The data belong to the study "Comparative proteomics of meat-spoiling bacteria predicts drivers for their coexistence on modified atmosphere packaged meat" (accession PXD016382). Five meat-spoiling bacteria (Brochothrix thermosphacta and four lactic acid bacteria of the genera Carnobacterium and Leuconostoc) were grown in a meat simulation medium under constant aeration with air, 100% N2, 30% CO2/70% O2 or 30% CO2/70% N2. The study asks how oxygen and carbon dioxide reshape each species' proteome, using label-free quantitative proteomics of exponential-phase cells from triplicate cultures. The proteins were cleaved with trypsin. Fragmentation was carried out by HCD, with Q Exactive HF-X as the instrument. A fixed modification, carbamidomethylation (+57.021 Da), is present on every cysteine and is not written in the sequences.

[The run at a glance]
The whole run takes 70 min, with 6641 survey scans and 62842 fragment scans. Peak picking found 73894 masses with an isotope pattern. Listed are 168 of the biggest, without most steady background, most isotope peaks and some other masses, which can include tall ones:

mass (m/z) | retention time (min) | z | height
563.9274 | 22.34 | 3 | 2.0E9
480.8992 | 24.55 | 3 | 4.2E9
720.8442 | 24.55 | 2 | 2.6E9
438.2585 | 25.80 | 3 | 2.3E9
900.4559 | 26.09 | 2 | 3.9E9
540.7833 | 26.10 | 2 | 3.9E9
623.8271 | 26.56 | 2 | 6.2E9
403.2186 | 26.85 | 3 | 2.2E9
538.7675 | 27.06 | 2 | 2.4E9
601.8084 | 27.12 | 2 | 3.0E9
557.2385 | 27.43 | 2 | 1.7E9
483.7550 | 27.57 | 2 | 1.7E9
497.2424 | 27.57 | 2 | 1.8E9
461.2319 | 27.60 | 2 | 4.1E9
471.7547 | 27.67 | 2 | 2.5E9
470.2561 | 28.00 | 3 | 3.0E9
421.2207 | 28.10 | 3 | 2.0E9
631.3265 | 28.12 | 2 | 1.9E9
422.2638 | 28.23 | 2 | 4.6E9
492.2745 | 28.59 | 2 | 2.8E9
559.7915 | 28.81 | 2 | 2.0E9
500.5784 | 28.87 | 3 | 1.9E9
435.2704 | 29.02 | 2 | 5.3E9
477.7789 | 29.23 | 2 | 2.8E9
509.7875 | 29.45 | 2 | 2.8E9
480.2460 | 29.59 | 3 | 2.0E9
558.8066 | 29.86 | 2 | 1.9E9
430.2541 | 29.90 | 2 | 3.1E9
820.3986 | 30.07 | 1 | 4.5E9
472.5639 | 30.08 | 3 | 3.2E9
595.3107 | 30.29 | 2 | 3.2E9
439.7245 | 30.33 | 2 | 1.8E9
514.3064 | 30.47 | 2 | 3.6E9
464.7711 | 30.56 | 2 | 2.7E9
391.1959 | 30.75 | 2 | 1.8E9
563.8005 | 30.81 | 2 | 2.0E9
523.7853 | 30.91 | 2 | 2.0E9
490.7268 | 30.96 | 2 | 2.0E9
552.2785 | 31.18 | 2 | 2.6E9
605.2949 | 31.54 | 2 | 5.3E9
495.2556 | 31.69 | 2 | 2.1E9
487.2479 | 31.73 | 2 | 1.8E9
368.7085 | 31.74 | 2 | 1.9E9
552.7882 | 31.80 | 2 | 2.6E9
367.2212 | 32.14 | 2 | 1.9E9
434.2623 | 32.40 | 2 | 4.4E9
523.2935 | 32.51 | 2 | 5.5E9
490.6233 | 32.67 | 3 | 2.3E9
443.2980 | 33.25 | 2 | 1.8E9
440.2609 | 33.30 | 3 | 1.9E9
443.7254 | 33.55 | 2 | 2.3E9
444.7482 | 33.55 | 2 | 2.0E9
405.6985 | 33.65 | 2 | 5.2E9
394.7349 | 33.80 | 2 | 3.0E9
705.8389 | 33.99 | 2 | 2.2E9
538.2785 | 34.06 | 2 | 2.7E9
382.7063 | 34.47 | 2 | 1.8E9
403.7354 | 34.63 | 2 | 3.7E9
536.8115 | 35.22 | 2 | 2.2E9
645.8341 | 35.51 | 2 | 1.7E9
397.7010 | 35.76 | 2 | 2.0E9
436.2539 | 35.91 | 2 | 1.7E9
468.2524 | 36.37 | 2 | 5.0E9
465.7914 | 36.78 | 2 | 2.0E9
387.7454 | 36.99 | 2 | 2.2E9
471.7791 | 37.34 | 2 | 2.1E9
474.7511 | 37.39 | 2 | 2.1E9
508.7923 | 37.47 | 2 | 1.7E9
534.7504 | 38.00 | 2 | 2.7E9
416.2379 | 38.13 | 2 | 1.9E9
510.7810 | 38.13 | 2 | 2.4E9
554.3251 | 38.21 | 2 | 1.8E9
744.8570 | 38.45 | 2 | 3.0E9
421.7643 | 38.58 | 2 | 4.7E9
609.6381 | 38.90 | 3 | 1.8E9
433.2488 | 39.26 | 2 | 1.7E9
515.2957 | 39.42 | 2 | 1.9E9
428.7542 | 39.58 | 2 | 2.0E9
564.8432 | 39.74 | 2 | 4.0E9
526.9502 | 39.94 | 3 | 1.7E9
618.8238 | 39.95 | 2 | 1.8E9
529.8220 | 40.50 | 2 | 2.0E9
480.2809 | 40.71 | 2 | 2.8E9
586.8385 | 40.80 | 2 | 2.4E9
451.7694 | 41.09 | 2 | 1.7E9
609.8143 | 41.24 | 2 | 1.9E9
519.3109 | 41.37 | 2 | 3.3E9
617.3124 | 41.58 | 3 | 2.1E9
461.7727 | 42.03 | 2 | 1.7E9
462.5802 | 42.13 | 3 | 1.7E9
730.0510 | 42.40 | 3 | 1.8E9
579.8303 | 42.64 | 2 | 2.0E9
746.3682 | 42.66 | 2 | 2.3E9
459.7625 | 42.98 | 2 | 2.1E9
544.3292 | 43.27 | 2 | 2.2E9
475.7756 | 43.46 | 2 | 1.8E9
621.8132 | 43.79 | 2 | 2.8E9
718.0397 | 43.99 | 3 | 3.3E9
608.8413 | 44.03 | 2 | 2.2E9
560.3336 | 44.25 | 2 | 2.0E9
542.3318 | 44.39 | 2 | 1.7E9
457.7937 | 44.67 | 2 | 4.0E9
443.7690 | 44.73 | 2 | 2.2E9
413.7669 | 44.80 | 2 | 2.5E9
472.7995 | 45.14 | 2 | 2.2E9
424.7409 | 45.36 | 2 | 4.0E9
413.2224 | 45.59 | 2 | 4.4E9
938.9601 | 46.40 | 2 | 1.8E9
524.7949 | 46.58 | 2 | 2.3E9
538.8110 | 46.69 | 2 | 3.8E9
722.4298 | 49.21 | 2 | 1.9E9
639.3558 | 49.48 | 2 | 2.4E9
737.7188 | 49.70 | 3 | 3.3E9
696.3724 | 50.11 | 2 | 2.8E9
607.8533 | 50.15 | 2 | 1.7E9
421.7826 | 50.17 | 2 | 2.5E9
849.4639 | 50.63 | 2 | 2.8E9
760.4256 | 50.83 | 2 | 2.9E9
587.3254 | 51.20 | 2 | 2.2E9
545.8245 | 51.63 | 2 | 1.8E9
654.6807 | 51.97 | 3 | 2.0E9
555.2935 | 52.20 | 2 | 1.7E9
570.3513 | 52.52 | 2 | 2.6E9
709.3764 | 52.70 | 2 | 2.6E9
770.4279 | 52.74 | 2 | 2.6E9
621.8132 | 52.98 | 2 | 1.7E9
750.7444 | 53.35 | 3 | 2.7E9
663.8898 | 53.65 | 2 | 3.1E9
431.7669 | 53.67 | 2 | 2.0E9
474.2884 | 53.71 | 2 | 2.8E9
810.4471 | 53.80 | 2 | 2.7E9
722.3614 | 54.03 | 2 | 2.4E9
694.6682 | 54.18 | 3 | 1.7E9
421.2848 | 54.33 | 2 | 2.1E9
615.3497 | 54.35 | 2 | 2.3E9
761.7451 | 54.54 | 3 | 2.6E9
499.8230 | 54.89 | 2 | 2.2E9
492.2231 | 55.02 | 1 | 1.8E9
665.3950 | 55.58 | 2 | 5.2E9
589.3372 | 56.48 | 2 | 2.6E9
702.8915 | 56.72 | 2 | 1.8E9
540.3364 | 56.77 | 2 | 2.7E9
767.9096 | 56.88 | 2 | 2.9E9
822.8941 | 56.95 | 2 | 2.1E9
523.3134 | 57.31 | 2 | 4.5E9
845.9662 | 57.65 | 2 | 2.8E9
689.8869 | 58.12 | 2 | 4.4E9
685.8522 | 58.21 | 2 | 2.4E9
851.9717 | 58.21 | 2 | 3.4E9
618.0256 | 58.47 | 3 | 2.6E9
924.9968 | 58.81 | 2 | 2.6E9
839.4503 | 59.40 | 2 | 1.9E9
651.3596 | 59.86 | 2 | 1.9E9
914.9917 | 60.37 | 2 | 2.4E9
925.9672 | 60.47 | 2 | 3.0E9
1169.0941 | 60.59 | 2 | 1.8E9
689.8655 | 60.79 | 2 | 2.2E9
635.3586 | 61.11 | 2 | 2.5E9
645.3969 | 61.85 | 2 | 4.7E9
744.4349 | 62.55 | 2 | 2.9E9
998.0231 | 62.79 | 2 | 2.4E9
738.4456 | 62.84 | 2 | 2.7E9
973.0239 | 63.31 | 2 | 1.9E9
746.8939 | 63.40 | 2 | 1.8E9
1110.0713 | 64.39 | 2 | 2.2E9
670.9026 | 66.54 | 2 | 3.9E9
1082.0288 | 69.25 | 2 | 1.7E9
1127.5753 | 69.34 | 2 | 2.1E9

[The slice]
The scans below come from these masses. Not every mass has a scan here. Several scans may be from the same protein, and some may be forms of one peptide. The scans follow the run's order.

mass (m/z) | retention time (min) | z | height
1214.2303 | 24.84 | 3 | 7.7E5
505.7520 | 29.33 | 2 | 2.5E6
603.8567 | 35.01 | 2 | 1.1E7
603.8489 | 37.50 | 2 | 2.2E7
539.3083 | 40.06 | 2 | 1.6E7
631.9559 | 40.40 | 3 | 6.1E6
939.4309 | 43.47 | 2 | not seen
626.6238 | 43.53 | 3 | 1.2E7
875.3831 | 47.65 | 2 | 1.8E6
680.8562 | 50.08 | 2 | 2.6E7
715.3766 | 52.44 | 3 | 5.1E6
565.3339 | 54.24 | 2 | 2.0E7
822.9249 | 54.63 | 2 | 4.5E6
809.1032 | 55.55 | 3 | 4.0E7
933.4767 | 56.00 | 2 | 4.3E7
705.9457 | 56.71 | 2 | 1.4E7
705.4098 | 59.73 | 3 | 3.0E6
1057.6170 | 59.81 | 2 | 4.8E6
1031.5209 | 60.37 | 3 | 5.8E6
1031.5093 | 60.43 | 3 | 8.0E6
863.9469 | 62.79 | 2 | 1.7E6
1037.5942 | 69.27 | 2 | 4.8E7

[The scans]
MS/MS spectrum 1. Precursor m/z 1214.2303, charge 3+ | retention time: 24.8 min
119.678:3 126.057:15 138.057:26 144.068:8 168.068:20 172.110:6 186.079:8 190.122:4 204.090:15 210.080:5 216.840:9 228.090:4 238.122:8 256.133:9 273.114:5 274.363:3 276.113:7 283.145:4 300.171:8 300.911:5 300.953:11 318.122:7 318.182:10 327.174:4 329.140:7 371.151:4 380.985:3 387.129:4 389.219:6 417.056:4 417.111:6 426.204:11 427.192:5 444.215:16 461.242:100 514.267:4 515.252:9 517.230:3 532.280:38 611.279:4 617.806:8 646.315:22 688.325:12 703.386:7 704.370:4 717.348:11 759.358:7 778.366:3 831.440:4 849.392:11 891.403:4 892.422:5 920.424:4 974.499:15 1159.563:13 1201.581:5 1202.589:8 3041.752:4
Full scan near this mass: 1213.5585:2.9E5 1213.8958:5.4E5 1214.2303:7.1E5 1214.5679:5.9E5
Marked peaks: none made
Top candidate: unknown

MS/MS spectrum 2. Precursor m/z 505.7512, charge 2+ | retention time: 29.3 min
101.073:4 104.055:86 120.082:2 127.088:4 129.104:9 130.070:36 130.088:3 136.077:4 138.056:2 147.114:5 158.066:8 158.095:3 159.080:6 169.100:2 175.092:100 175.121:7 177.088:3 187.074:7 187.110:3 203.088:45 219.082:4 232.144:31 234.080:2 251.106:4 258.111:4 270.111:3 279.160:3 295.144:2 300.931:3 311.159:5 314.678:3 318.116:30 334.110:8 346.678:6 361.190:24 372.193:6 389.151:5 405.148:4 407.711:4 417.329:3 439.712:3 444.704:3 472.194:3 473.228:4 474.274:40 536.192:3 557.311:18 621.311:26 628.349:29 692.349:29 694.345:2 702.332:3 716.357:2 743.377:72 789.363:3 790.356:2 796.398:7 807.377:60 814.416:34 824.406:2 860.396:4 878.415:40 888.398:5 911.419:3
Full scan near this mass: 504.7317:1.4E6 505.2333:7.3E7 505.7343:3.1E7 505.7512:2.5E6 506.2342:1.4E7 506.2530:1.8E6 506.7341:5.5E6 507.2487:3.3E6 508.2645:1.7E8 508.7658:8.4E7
Marked peaks: none made
Top candidate: not identified

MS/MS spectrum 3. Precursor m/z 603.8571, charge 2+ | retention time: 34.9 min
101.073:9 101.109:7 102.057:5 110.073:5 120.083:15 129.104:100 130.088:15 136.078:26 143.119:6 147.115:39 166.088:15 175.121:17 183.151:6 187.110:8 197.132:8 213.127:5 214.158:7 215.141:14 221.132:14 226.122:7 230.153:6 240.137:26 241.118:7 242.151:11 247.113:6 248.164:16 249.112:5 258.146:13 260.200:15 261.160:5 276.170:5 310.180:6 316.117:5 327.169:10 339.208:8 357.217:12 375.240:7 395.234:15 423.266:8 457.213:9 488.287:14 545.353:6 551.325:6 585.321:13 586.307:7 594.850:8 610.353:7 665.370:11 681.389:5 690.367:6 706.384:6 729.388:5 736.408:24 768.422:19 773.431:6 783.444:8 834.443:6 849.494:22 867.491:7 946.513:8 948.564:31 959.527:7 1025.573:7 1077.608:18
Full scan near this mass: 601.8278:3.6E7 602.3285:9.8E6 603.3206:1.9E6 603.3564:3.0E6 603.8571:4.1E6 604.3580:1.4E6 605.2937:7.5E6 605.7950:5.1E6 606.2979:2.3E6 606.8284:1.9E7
Marked peaks:
101.109,a1
102.057,imm. E
129.104,y1-H2O
130.088,y1-NH3
136.078,imm. Y
147.115,y1
230.153,a2
240.137,b2-H2O
241.118,b2-NH3
258.146,b2
260.200,y2
276.170,y5^2
339.208,b3-H2O
357.217,b3
423.266,y3
551.325,y5
665.370,y6
736.408,y7
783.444,b8
849.494,y8
946.513,b9
948.564,y9
1077.608,y10
Top candidate: KEVLANGAYLK selected as M+1
Est. probability: 99%
Source protein: UDP-N-acetylmuramoylalanine--D-glutamate ligase (murD, A0AAW9K2X2)

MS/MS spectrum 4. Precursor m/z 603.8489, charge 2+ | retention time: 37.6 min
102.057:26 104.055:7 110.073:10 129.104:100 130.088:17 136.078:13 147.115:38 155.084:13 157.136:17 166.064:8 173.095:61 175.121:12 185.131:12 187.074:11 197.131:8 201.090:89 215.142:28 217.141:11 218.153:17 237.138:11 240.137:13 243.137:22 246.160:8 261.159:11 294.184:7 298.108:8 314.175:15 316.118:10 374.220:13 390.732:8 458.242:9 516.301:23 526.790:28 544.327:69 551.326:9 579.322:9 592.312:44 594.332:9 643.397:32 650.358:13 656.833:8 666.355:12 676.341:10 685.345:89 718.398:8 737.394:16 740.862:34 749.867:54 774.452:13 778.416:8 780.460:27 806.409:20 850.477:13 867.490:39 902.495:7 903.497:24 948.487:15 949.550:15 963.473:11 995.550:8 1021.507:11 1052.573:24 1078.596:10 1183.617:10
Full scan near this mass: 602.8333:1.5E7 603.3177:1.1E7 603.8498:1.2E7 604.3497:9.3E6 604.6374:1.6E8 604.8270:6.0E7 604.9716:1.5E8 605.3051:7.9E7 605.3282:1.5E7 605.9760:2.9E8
Marked peaks:
102.057,imm. E
129.104,y1-H2O
130.088,y1-NH3
136.078,imm. Y
147.115,y1
240.137,b2-H2O
551.326,y5
666.355,y6
737.394,y7
850.477,y8
949.550,y9
1078.596,y10
Top candidate: KEVLAN[+0.9840]GAYLK
Est. probability: 90%
Source protein: UDP-N-acetylmuramoylalanine--D-glutamate ligase (murD, A0AAW9K2X2)

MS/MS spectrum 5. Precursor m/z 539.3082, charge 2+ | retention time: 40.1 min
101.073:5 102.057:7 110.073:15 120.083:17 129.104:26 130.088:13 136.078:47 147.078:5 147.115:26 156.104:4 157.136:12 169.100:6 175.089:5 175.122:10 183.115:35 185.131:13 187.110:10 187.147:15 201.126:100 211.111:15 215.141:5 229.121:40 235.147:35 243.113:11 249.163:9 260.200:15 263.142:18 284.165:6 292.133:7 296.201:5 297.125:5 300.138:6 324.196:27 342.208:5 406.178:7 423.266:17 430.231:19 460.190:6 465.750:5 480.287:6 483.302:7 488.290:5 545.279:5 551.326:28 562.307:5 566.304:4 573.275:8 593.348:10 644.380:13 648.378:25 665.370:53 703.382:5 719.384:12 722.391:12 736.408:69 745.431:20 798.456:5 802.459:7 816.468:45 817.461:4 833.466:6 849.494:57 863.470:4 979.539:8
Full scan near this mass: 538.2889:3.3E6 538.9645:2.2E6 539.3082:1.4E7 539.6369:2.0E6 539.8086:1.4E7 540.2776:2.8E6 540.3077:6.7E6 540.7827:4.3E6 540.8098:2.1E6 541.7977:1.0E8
Marked peaks:
102.057,a1
129.104,y1-H2O
130.088,y1-NH3
136.078,imm. Y
147.115,y1
157.136,internal-LA-CO
185.131,internal-LA
201.126,a2
211.111,b2-H2O
229.121,b2
243.113,internal-ANG
260.200,y2
292.133,internal-GAY
324.196,b3-H2O
342.208,b3
406.178,internal-NGAY
423.266,y3
551.326,y5
566.304,b6-H2O
665.370,y6
719.384,y7-NH3
736.408,y7
849.494,y8
Top candidate: EVLANGAYLK
Est. probability: 99%
Source protein: UDP-N-acetylmuramoylalanine--D-glutamate ligase (murD, A0AAW9K2X2)

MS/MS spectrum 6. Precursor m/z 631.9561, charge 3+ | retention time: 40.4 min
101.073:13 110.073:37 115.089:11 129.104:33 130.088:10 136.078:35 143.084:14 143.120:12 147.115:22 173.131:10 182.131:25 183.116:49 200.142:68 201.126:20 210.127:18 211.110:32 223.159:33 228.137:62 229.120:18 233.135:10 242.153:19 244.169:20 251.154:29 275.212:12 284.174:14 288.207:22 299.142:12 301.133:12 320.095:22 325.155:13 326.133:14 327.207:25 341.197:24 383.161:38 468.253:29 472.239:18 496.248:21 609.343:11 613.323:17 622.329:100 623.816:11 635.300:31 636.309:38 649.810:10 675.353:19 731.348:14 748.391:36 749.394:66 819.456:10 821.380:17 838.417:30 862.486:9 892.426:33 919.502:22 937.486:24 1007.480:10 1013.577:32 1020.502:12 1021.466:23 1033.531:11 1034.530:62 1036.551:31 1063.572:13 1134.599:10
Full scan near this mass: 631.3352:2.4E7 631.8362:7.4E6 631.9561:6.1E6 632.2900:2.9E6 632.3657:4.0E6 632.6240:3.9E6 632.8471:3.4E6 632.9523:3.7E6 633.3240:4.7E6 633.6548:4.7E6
Marked peaks:
101.073,imm. Q
129.104,y1-H2O
130.088,y1-NH3
136.078,imm. Y
147.115,y1
275.212,y2
320.095,b3
649.810,y10^2
731.348,y11^2
1007.480,y8
Top candidate: GDM[+15.9949]IYYQDEEIMDKK
Est. probability: 90%
Source protein: UDP-N-acetylmuramoylalanine--D-glutamate ligase (murD, A0AAW9K2X2)
Likely co-fragmented peptide: QVDGIIYMGHK, 2+, precursor 630.83. Ions: b2 228.137, y2 284.174, y3 341.197, y4 472.239, y6 748.391, y9 1033.531

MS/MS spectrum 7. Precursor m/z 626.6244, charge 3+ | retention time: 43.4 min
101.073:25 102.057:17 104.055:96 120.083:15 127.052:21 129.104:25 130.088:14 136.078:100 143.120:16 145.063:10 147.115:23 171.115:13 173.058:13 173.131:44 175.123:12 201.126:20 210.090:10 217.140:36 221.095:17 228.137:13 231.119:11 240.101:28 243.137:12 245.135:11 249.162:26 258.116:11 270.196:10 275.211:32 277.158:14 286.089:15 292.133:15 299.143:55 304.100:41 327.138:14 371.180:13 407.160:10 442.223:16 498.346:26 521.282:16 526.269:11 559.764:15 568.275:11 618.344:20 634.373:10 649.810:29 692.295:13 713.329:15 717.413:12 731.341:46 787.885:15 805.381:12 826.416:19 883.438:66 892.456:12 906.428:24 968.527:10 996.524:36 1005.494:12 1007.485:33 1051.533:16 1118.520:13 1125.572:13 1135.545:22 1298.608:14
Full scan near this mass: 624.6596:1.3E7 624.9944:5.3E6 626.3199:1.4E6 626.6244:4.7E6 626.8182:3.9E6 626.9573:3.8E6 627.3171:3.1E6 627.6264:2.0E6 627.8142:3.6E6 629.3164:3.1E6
Compared with scan 6, this peptide measures about 16.00 Da lighter. The peaks in common include that scan's y1, y2, y8, y10^2 and y11^2. Moved by the same mass: scan 6's b3 to 304.100.
Marked peaks:
101.073,imm. Q
102.057,imm. E
104.055,imm. M
129.104,y1-H2O
130.088,y1-NH3
136.078,imm. Y
145.063,a2
147.115,y1
173.058,b2
217.140,internal-MI-CO
243.137,internal-EI
245.135,internal-MI
249.162,internal-IY-CO
275.211,y2
277.158,internal-IY
286.089,b3-H2O
292.133,internal-YQ
299.143,internal-YY-CO
304.100,b3
327.138,internal-YY
407.160,internal-YQD
521.282,y4
559.764,y9-NH3^2
568.275,y9^2
634.373,y5
649.810,y10^2
731.341,y11^2
787.885,y12^2
892.456,y7
1007.485,y8
1118.520,y9-NH3
1135.545,y9
1298.608,y10
Top candidate: GDMIYYQDEEIMDKK
Est. probability: 99%
Source protein: UDP-N-acetylmuramoylalanine--D-glutamate ligase (murD, A0AAW9K2X2)
Likely co-fragmented peptide: FTVTIDSADER, 2+, precursor 627.31. Ions: y6 692.295, y7 805.381, y8 906.428, y9 1005.494

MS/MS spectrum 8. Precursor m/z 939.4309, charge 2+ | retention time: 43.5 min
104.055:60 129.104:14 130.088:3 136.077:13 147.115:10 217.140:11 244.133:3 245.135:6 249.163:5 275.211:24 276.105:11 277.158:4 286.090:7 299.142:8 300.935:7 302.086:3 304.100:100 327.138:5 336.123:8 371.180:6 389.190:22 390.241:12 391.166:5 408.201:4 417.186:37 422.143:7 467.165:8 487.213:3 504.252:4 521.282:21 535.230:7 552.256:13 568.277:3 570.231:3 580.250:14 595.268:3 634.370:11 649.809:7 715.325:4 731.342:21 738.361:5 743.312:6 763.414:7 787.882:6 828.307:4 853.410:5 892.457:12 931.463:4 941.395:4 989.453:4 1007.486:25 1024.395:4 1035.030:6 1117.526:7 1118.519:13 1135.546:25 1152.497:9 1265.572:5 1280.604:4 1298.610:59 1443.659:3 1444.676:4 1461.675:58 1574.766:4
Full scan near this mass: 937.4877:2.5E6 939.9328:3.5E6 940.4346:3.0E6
Same neutral mass as scan 7, at another charge and at about the same time. Shared peaks include that scan's y7, y8, y9, y9^2, y10, y10^2, y11^2 and y12^2.
Marked peaks:
104.055,imm. M
129.104,y1-H2O
130.088,y1-NH3
136.077,imm. Y
147.115,y1
217.140,internal-MI-CO
244.133,internal-DK
245.135,internal-MI
249.163,internal-IY-CO
275.211,y2
276.105,a3
277.158,internal-IY
286.090,b3-H2O
299.142,internal-YY-CO
304.100,b3
327.138,internal-YY
389.190,a4
390.241,y3
408.201,internal-MIY
417.186,b4
487.213,internal-DEEI
504.252,y4-NH3
521.282,y4
552.256,a5
568.277,y9^2
570.231,internal-YYQD
580.250,b5
634.370,y5
649.809,y10^2
715.325,a6
731.342,y11^2
743.312,b6
763.414,y6
787.882,y12^2
853.410,y13^2
892.457,y7
1007.486,y8
1117.526,y9-H2O
1118.519,y9-NH3
1135.546,y9
1280.604,y10-H2O
1298.610,y10
1443.659,y11-H2O
1461.675,y11
1574.766,y12
Top candidate: GDMIYYQDEEIMDKK
Est. probability: 99%
Source protein: UDP-N-acetylmuramoylalanine--D-glutamate ligase (murD, A0AAW9K2X2)

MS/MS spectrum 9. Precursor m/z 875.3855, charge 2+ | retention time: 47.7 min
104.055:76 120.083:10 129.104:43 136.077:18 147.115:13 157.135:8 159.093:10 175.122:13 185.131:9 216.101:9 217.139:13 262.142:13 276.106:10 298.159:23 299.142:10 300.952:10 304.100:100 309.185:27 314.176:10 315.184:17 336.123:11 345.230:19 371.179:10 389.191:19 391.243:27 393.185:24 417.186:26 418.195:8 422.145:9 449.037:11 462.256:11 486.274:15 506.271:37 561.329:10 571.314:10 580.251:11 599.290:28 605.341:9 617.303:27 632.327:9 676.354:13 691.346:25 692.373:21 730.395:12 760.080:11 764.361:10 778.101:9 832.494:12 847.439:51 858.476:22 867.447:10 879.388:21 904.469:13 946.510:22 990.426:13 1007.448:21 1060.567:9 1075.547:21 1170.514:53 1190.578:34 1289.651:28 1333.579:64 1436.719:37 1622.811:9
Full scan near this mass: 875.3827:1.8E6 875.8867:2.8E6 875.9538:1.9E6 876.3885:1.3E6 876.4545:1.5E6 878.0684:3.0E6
Against scan 8, the neutral mass is about 128.09 Da lighter. The peaks in common include that scan's b3, b4, b5 and y1. Shifted by that mass: that scan's y3 to 262.142 (y2 here), y4 to 393.185 (y3 here), y5 to 506.271 (y4 here), y7 to 764.361 (y6 here), y8 to 879.388 (y7 here).
Marked peaks:
104.055,imm. M
129.104,y1-H2O
136.077,imm. Y
147.115,y1
262.142,y2
276.106,a3
304.100,b3
389.191,a4
393.185,y3
417.186,b4
506.271,y4
580.251,b5
617.303,y5-H2O
764.361,y6
879.388,y7
990.426,y8-NH3
1007.448,y8
1170.514,y9
1333.579,y10
Top candidate: GDMIYYQDEEIMDK
Est. probability: 99%
Source protein: UDP-N-acetylmuramoylalanine--D-glutamate ligase (murD, A0AAW9K2X2)
Likely co-fragmented peptide: KWFVDEVGVSSGDAVR, 2+, precursor 875.95. Ions: y1 175.122, b2 315.184, y3 345.230, b3 462.256, b4 561.329, b5 676.354, y7 691.346, y9 847.439, b7 904.469, y10 946.510, b9 1060.567, y11 1075.547, y12 1190.578, y13 1289.651, y14 1436.719, y15 1622.811

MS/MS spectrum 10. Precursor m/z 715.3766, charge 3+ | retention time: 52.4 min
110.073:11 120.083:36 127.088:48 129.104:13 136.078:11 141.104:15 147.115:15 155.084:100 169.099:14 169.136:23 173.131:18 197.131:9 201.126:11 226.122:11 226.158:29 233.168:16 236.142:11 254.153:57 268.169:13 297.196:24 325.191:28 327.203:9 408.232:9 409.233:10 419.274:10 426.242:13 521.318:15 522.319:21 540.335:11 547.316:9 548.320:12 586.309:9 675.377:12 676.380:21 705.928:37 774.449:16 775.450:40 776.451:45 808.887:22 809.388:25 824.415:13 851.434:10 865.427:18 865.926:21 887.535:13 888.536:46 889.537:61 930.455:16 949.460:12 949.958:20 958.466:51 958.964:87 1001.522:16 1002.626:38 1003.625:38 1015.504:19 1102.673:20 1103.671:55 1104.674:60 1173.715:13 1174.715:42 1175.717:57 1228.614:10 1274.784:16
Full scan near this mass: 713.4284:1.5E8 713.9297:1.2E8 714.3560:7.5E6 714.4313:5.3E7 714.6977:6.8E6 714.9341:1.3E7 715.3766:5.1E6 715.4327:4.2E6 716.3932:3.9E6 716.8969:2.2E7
Marked peaks: none made
Top candidate: unknown

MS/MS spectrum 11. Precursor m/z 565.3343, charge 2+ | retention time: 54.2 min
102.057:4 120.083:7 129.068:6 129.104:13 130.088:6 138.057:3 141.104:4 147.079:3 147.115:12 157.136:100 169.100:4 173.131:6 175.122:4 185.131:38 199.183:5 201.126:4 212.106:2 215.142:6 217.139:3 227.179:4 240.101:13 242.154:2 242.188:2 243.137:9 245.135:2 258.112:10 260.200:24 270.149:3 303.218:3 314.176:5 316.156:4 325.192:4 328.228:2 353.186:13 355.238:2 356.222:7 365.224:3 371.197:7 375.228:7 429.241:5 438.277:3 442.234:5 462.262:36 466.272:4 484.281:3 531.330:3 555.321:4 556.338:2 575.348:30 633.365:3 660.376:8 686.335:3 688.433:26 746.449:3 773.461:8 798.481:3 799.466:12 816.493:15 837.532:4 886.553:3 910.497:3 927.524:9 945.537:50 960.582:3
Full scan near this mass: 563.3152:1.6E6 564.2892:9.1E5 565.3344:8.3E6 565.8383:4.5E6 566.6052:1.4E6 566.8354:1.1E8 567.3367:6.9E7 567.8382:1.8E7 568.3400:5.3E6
Marked peaks:
102.057,imm. E
129.104,y1-H2O
130.088,y1-NH3
147.115,y1
157.136,a2
173.131,internal-IS-CO
185.131,b2
199.183,internal-LI-CO
201.126,internal-IS
215.142,internal-IE-CO
227.179,internal-LI
240.101,internal-EQ-H2O
242.154,internal-QL
242.188,y2-H2O
243.137,internal-IE
258.112,internal-EQ
260.200,y2
314.176,b3
316.156,internal-ISD
353.186,internal-IEQ-H2O
355.238,internal-QLI
371.197,internal-IEQ
375.228,y3
429.241,internal-LISD
442.234,b4
462.262,y4
484.281,internal-IEQL
555.321,b5
575.348,y5
688.433,y6
798.481,y7-H2O
799.466,y7-NH3
816.493,y7
927.524,y8-H2O
945.537,y8
Top candidate: AIEQLISDLK
Est. probability: 99%
Source protein: UDP-N-acetylmuramoylalanine--D-glutamate ligase (murD, A0AAW9K2X2)

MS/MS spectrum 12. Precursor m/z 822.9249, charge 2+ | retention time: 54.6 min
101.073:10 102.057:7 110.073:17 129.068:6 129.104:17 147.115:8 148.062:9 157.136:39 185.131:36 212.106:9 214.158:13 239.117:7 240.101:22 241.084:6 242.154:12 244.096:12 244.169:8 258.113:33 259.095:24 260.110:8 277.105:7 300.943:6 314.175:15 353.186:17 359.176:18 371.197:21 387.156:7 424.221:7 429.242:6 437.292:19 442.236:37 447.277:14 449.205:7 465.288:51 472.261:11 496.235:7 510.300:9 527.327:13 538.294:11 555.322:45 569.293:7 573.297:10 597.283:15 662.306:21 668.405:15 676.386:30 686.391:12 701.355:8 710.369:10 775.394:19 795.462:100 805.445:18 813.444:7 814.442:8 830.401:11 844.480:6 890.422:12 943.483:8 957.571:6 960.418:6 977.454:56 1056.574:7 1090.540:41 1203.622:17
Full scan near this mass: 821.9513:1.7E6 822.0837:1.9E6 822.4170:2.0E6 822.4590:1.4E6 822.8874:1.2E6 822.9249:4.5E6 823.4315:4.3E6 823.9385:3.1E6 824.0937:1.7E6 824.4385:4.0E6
Against scan 11, this peptide measures about 515.18 Da heavier. Recurring here: that scan's b2, b3, b4 and b5. Shifted by that mass: that scan's y1 to 662.306 (y5 here), y2 to 775.394 (y6 here), y3 to 890.422 (y7 here), y4 to 977.454 (y8 here), y5 to 1090.540 (y9 here).
Marked peaks:
101.073,imm. Q
102.057,imm. E
148.062,y1
157.136,a2
185.131,b2
259.095,y2-H2O
277.105,y2
314.175,b3
353.186,internal-IEQ-H2O
371.197,internal-IEQ
387.156,y3-H2O
424.221,b4-H2O
429.242,internal-LISD
442.236,b4
527.327,a5
538.294,b5-NH3
555.322,b5
662.306,y5
668.405,b6
775.394,y6
890.422,y7
977.454,y8
1090.540,y9
1203.622,y10
Top candidate: AIEQLISDLKEQEE
Est. probability: 90%
Source protein: UDP-N-acetylmuramoylalanine--D-glutamate ligase (murD, A0AAW9K2X2)

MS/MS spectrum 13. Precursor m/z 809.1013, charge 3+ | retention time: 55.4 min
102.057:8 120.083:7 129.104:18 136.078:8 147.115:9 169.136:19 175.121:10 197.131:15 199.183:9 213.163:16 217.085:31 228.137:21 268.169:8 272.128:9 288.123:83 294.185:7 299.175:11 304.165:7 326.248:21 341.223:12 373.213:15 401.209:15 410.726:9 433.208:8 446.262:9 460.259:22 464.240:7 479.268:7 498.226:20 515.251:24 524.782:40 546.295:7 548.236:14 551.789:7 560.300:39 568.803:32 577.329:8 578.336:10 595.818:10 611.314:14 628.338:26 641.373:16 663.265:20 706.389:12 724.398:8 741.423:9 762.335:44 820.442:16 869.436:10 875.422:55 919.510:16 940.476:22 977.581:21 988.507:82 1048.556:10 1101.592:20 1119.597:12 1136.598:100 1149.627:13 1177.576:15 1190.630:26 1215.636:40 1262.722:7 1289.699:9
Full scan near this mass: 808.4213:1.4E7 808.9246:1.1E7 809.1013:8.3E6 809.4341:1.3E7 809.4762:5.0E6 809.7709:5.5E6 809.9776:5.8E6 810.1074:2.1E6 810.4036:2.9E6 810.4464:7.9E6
Marked peaks:
102.057,a1
129.104,y1-H2O
136.078,imm. Y
147.115,y1
268.169,internal-AVP
272.128,internal-EAA
410.726,b7^2
460.259,b8^2
464.240,y4
479.268,b4
524.782,b9^2
551.789,b10-NH3^2
560.300,b10^2
568.803,y10^2
577.329,y5
578.336,b5
595.818,b11^2
820.442,b7
869.436,y7
919.510,b8
940.476,y8
1048.556,b9
1101.592,b10-H2O
1119.597,b10
1136.598,y10
1190.630,b11
1289.699,b12
Top candidate: EIHVVQNVEAAVPVAYELSTEK
Est. probability: 95%
Source protein: UDP-N-acetylmuramoylalanine--D-glutamate ligase (murD, A0AAW9K2X2)
Likely co-fragmented peptide: TDAINILIVDDEER, 2+, precursor 808.42. Ions: y1 175.121, b2 217.085, b3 288.123, y2 304.165, b4 401.209, y3 433.208, b5 515.251, y4 548.236, b6 628.338, y5 663.265, b7 741.423, y6 762.335, y7 875.422, y8 988.507, y10 1215.636

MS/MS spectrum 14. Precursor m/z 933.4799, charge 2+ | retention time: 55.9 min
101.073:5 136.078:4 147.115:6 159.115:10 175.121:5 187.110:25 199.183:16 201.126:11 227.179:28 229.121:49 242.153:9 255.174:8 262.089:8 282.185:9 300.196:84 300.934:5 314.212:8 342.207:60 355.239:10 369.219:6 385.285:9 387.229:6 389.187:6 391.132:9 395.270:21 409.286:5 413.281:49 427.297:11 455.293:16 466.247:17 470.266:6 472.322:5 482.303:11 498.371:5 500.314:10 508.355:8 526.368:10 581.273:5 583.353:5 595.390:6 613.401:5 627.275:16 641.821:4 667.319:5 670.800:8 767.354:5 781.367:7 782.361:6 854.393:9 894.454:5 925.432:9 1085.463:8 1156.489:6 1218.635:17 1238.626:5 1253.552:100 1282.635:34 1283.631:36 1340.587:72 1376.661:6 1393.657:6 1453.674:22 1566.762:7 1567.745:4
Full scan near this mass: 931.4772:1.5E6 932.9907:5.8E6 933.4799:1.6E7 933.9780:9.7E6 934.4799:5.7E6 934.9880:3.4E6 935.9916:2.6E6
Marked peaks:
101.073,imm. Q
136.078,imm. Y
159.115,a2
175.121,y1
187.110,b2
199.183,internal-IL-CO
201.126,internal-LS
227.179,internal-IL
282.185,b3-H2O
300.196,b3
314.212,internal-LLS
369.219,internal-LSPA
385.285,a4
395.270,b4-H2O
413.281,b4
427.297,internal-ILLS
466.247,y3
498.371,a5
508.355,b5-H2O
526.368,b5
581.273,y4
595.390,b6-H2O
613.401,b6
627.275,y10^2
670.800,y11^2
767.354,y5
854.393,y6
925.432,y7
1085.463,y8
1156.489,y9
1253.552,y10
1340.587,y11
1453.674,y12
1566.762,y13
Top candidate: SVILLSPACASWDQYR
Est. probability: 99%
Source protein: UDP-N-acetylmuramoylalanine--D-glutamate ligase (murD, A0AAW9K2X2)
Likely co-fragmented peptide: VELLQPYQINMEM[+15.9949]IK, 2+, precursor 932.99. Ions: y1 147.115, b2 229.121, b3 342.207, b4 455.293, b5 583.353, y6 781.367, y7 894.454, y10 1282.635

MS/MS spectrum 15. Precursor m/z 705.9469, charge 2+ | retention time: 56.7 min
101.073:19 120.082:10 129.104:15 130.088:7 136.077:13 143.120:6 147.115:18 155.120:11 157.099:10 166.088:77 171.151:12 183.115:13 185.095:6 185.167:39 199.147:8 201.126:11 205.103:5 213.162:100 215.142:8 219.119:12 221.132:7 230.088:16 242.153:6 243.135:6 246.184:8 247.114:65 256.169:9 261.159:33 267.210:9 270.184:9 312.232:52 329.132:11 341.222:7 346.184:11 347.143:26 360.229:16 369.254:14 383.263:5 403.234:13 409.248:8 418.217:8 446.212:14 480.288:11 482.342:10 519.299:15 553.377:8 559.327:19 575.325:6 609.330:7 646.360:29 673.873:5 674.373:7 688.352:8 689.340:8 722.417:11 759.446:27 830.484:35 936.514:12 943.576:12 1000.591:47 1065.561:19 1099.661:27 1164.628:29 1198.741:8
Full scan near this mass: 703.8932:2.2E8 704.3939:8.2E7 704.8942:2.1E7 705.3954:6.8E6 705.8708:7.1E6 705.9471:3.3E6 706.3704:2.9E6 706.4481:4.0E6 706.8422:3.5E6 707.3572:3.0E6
Marked peaks:
129.104,y1-H2O
130.088,y1-NH3
147.115,y1
185.167,a2
201.126,y2-NH3
213.162,b2
242.153,internal-GLA
256.169,internal-VVG
270.184,internal-VGL
312.232,b3
341.222,internal-VGLA
369.254,internal-LVVG
403.234,y4
559.327,y6
646.360,y7
759.446,y8
830.484,y9
943.576,y10
1000.591,y11
1099.661,y12
1198.741,y13
Top candidate: VLVVGLALSGVNAAK
Est. probability: 99%
Source protein: UDP-N-acetylmuramoylalanine--D-glutamate ligase (murD, A0AAW9K2X2)
Likely co-fragmented peptide: VM[+15.9949]VEDVLEAYVK, 2+, precursor 705.87. Ions: y2 246.184, b2 247.114, b3 346.184, y3 409.248, y4 480.288, y5 609.330, y6 722.417, y8 936.514, y9 1065.561, y10 1164.628

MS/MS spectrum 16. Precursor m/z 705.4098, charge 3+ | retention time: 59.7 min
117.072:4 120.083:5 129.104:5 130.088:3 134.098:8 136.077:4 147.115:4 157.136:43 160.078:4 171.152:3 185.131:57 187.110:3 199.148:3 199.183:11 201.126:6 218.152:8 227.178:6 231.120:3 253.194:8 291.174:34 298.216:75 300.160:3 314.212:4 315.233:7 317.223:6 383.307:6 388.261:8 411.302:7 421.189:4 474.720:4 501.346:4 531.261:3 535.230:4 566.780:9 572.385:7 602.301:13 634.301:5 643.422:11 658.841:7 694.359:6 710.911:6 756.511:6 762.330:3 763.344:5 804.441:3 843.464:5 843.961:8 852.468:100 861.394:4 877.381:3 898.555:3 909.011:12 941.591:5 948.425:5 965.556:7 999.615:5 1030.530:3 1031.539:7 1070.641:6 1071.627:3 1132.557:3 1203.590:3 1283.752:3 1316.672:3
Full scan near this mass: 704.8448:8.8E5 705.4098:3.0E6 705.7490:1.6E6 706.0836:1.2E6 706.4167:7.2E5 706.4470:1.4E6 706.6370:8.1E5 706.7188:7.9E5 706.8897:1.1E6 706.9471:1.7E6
Marked peaks:
129.104,y1-H2O
130.088,y1-NH3
147.115,y1
157.136,a2
185.131,b2
199.183,internal-IL-CO
201.126,y2-NH3
218.152,y2
227.178,internal-IL
298.216,b3
317.223,y3
383.307,a4
388.261,y4
411.302,b4
421.189,internal-PGEH
501.346,y5
535.230,internal-PGEHN
572.385,y6
634.301,internal-PGEHNV
643.422,y7
710.911,y14^2
756.511,y8
843.464,y17-H2O^2
843.961,y17-NH3^2
852.468,y17^2
909.011,y18^2
941.591,y10
965.556,y19^2
1070.641,y11
1283.752,y13
Top candidate: AILIPGEHNVENALAAIAVAK
Est. probability: 90%
Source protein: UDP-N-acetylmuramoylalanine--D-glutamate ligase (murD, A0AAW9K2X2)

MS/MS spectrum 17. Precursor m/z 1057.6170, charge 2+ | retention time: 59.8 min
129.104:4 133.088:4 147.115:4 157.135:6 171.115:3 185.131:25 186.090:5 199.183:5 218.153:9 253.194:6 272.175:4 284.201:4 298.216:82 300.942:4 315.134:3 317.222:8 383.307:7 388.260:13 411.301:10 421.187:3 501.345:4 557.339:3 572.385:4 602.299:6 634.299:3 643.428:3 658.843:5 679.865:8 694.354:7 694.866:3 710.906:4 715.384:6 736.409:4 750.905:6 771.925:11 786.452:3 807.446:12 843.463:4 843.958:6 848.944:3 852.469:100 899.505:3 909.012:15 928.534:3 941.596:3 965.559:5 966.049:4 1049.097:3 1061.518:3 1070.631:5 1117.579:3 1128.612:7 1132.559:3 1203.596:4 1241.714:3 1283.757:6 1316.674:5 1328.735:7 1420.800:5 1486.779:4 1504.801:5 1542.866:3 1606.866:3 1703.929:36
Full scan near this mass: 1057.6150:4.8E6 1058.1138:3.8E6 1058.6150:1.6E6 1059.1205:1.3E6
Same neutral mass as scan 16, at another charge and at about the same time. Recurring here: that scan's y7, y10, y11, y13, y14^2, y17^2, y18^2 and y19^2.
Marked peaks:
129.104,y1-H2O
147.115,y1
157.135,a2
171.115,internal-AV
185.131,b2
186.090,internal-NA
218.153,y2
284.201,internal-IAV
298.216,b3
315.134,internal-ENA
317.222,y3
383.307,a4
388.260,y4
411.301,b4
421.187,internal-PGEH
501.345,y5
572.385,y6
634.299,internal-PGEHNV
643.428,y7
679.865,b13^2
710.906,y14^2
736.409,b14^2
771.925,b15^2
807.446,b16^2
843.463,y17-H2O^2
843.958,y17-NH3^2
852.469,y17^2
899.505,b18^2
909.012,y18^2
941.596,y10
965.559,y19^2
1049.097,precursor-NH3^2
1070.631,y11
1283.757,y13
1420.800,y14
1606.866,y16
1703.929,y17
Top candidate: AILIPGEHNVENALAAIAVAK
Est. probability: 99%
Source protein: UDP-N-acetylmuramoylalanine--D-glutamate ligase (murD, A0AAW9K2X2)

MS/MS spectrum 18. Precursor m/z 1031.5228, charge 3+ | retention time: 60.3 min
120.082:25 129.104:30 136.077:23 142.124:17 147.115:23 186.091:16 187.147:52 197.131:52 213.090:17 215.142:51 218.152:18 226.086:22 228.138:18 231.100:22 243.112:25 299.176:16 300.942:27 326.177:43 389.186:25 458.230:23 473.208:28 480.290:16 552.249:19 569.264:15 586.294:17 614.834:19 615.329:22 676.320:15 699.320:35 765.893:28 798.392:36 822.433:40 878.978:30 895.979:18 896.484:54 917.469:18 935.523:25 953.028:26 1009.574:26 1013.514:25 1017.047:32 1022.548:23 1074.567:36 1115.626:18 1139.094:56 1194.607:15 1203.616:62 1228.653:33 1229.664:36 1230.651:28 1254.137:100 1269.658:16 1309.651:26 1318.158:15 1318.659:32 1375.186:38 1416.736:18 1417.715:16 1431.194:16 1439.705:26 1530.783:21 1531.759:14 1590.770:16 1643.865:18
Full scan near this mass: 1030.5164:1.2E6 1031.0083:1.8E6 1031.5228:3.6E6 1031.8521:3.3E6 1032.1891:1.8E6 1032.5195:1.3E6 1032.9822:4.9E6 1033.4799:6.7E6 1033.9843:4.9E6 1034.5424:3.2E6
Marked peaks:
129.104,y1-H2O
136.077,imm. Y
147.115,y1
187.147,a2
197.131,b2-H2O
213.090,internal-TE-H2O
215.142,b2
218.152,y2
228.138,internal-LN
231.100,internal-TE
243.112,internal-NQ
326.177,b3-H2O
458.230,b4
473.208,internal-TENQ
569.264,b5-NH3
586.294,b5
765.893,y12^2
822.433,y13^2
878.978,y14^2
935.523,y15^2
1017.047,y16^2
1074.567,y17^2
1115.626,y9
1139.094,y18^2
1194.607,y19-H2O^2
1203.616,y19^2
1230.651,y10
1254.137,y20^2
1309.651,y21-NH3^2
1318.158,y21^2
1318.659,y21^2 13C
1375.186,y22^2
1416.736,y11
1431.194,y23-NH3^2
1439.705,y23^2
1530.783,y12
1643.865,y13
Top candidate: ITENQTEEDYLILNWDQEELRELAK
Est. probability: 99%
Source protein: UDP-N-acetylmuramoylalanine--D-glutamate ligase (murD, A0AAW9K2X2)

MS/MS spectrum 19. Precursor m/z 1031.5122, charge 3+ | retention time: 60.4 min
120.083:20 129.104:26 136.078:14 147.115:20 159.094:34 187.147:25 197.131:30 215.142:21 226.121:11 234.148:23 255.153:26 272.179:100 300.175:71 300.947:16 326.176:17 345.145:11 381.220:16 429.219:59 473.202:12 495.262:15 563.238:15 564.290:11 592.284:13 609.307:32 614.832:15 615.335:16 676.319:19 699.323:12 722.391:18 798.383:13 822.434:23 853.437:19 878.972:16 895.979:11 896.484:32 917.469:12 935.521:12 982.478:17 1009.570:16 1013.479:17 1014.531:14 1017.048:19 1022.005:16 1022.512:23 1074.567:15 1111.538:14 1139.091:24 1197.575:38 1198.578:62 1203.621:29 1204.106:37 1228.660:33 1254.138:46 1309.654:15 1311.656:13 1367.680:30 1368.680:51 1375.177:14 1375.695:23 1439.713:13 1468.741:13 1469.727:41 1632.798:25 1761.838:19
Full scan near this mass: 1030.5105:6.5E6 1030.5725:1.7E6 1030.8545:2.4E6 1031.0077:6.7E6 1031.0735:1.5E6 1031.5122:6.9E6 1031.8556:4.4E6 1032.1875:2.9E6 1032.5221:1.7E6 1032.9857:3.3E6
The same precursor as scan 18 and at about the same time. Shared peaks include that scan's y15^2, y16^2, y17^2, y18^2, y19^2, y20^2, y22^2 and y23^2.
Marked peaks:
129.104,y1-H2O
136.078,imm. Y
147.115,y1
159.094,imm. W
187.147,a2
197.131,b2-H2O
215.142,b2
326.176,b3-H2O
345.145,internal-TEN
473.202,internal-TENQ
822.434,y13^2
878.972,y14^2
935.521,y15^2
1017.048,y16^2
1074.567,y17^2
1139.091,y18^2
1203.621,y19^2
1254.138,y20^2
1309.654,y21-NH3^2
1375.177,y22^2
1439.713,y23^2
Top candidate: ITENQTEEDYLILNWDQEELRELAK
Est. probability: 90%
Source protein: UDP-N-acetylmuramoylalanine--D-glutamate ligase (murD, A0AAW9K2X2)

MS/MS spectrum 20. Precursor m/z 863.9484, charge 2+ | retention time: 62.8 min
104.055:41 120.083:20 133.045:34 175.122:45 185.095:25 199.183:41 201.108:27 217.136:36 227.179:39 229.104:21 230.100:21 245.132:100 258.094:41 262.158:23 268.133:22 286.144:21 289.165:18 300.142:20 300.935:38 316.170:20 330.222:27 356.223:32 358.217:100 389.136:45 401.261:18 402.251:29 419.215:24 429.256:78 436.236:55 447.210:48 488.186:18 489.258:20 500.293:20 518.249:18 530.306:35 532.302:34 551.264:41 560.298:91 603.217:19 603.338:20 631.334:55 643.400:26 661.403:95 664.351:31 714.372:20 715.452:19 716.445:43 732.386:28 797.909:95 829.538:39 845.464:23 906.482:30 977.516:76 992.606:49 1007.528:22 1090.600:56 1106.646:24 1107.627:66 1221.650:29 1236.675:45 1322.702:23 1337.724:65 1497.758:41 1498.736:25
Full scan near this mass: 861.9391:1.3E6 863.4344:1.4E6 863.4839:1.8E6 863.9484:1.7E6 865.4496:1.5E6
Marked peaks:
104.055,imm. M
120.083,imm. F
175.122,y1
185.095,b2-H2O
286.144,b3-H2O
289.165,y2
316.170,internal-MIA
356.223,internal-EIL
419.215,y3-NH3
436.236,y3
489.258,y8^2
551.264,y4
664.351,y5
906.482,y7
977.516,y8
1090.600,y9
1221.650,y10
1322.702,y11
Top candidate: TTTTTMIAEILN[+0.9840]FNR
Est. probability: 98%
Source protein: UDP-N-acetylmuramoylalanine--D-glutamate ligase (murD, A0AAW9K2X2)

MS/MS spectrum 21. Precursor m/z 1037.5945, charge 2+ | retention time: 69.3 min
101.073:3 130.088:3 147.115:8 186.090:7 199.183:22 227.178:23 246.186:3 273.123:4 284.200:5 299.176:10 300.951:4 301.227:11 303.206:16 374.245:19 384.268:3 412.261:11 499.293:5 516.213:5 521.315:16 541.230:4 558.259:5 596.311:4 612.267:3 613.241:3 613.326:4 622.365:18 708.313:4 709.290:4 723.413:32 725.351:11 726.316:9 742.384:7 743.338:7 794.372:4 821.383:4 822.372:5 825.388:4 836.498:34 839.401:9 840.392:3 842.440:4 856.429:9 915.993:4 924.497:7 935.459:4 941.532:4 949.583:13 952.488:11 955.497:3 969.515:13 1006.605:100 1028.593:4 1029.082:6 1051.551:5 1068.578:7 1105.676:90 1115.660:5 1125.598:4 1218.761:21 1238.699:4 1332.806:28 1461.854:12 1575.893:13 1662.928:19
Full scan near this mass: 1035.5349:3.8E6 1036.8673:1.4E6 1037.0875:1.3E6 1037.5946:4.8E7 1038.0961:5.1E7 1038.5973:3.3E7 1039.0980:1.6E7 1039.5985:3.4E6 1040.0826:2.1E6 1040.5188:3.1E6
Marked peaks:
101.073,imm. Q
130.088,y1-NH3
147.115,y1
186.090,internal-GQ
199.183,a2
227.178,b2
246.186,y2
273.123,internal-GQS
284.200,b3
299.176,internal-LGQ
303.206,y3
374.245,y4
384.268,a4
412.261,b4
499.293,b5
521.315,y5
596.311,b6-NH3
622.365,y6
723.413,y7
725.351,b7-NH3
742.384,b7
836.498,y8
839.401,b8-NH3
856.429,b8
915.993,y18-NH3^2
949.583,y9
952.488,b9-NH3
969.515,b9
1006.605,y10
1028.593,precursor-H2O^2
1029.082,precursor-NH3^2
1051.551,b10-NH3
1068.578,b10
1105.676,y11
1125.598,b11
1218.761,y12
1238.699,b12
1332.806,y13
1461.854,y14
1575.893,y15
1662.928,y16
Top candidate: LLGQSNENIVGLLTTFAGVK
Est. probability: 99%
Source protein: UDP-N-acetylmuramoylalanine--D-glutamate ligase (murD, A0AAW9K2X2)

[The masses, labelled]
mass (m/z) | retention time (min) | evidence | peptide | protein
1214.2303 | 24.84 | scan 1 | unknown | -
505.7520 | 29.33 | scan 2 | unknown | -
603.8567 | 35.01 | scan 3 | KEVLANGAYLK selected as M+1 | murD
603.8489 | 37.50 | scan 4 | KEVLAN[+0.9840]GAYLK | murD
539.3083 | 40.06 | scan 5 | EVLANGAYLK | murD
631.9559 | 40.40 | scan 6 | GDM[+15.9949]IYYQDEEIMDKK | murD
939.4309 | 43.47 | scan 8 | GDMIYYQDEEIMDKK | murD
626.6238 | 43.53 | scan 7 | GDMIYYQDEEIMDKK | murD
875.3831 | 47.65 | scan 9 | GDMIYYQDEEIMDK | murD
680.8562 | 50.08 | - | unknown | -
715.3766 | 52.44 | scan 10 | unknown | -
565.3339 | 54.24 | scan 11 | AIEQLISDLK | murD
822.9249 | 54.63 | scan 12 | AIEQLISDLKEQEE | murD
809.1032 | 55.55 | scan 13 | EIHVVQNVEAAVPVAYELSTEK | murD
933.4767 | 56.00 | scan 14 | SVILLSPACASWDQYR | murD
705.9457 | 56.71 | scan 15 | VLVVGLALSGVNAAK | murD
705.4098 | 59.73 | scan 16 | AILIPGEHNVENALAAIAVAK | murD
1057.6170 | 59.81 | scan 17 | AILIPGEHNVENALAAIAVAK | murD
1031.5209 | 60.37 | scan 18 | ITENQTEEDYLILNWDQEELRELAK | murD
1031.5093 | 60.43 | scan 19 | ITENQTEEDYLILNWDQEELRELAK | murD
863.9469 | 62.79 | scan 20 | TTTTTMIAEILN[+0.9840]FNR | murD
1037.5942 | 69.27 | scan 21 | LLGQSNENIVGLLTTFAGVK | murD

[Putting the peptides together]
- Scans 3, 4, 5, 6, 7, 8, 9, 11, 12, 13, 14, 15, 16, 17, 18, 19, 20 and 21: 13 peptides of UDP-N-acetylmuramoylalanine--D-glutamate ligase (murD, A0AAW9K2X2). These scans cover residues 12-26, 124-138, 212-236, 248-314, 398-435 and 447-460 of its 460 residues.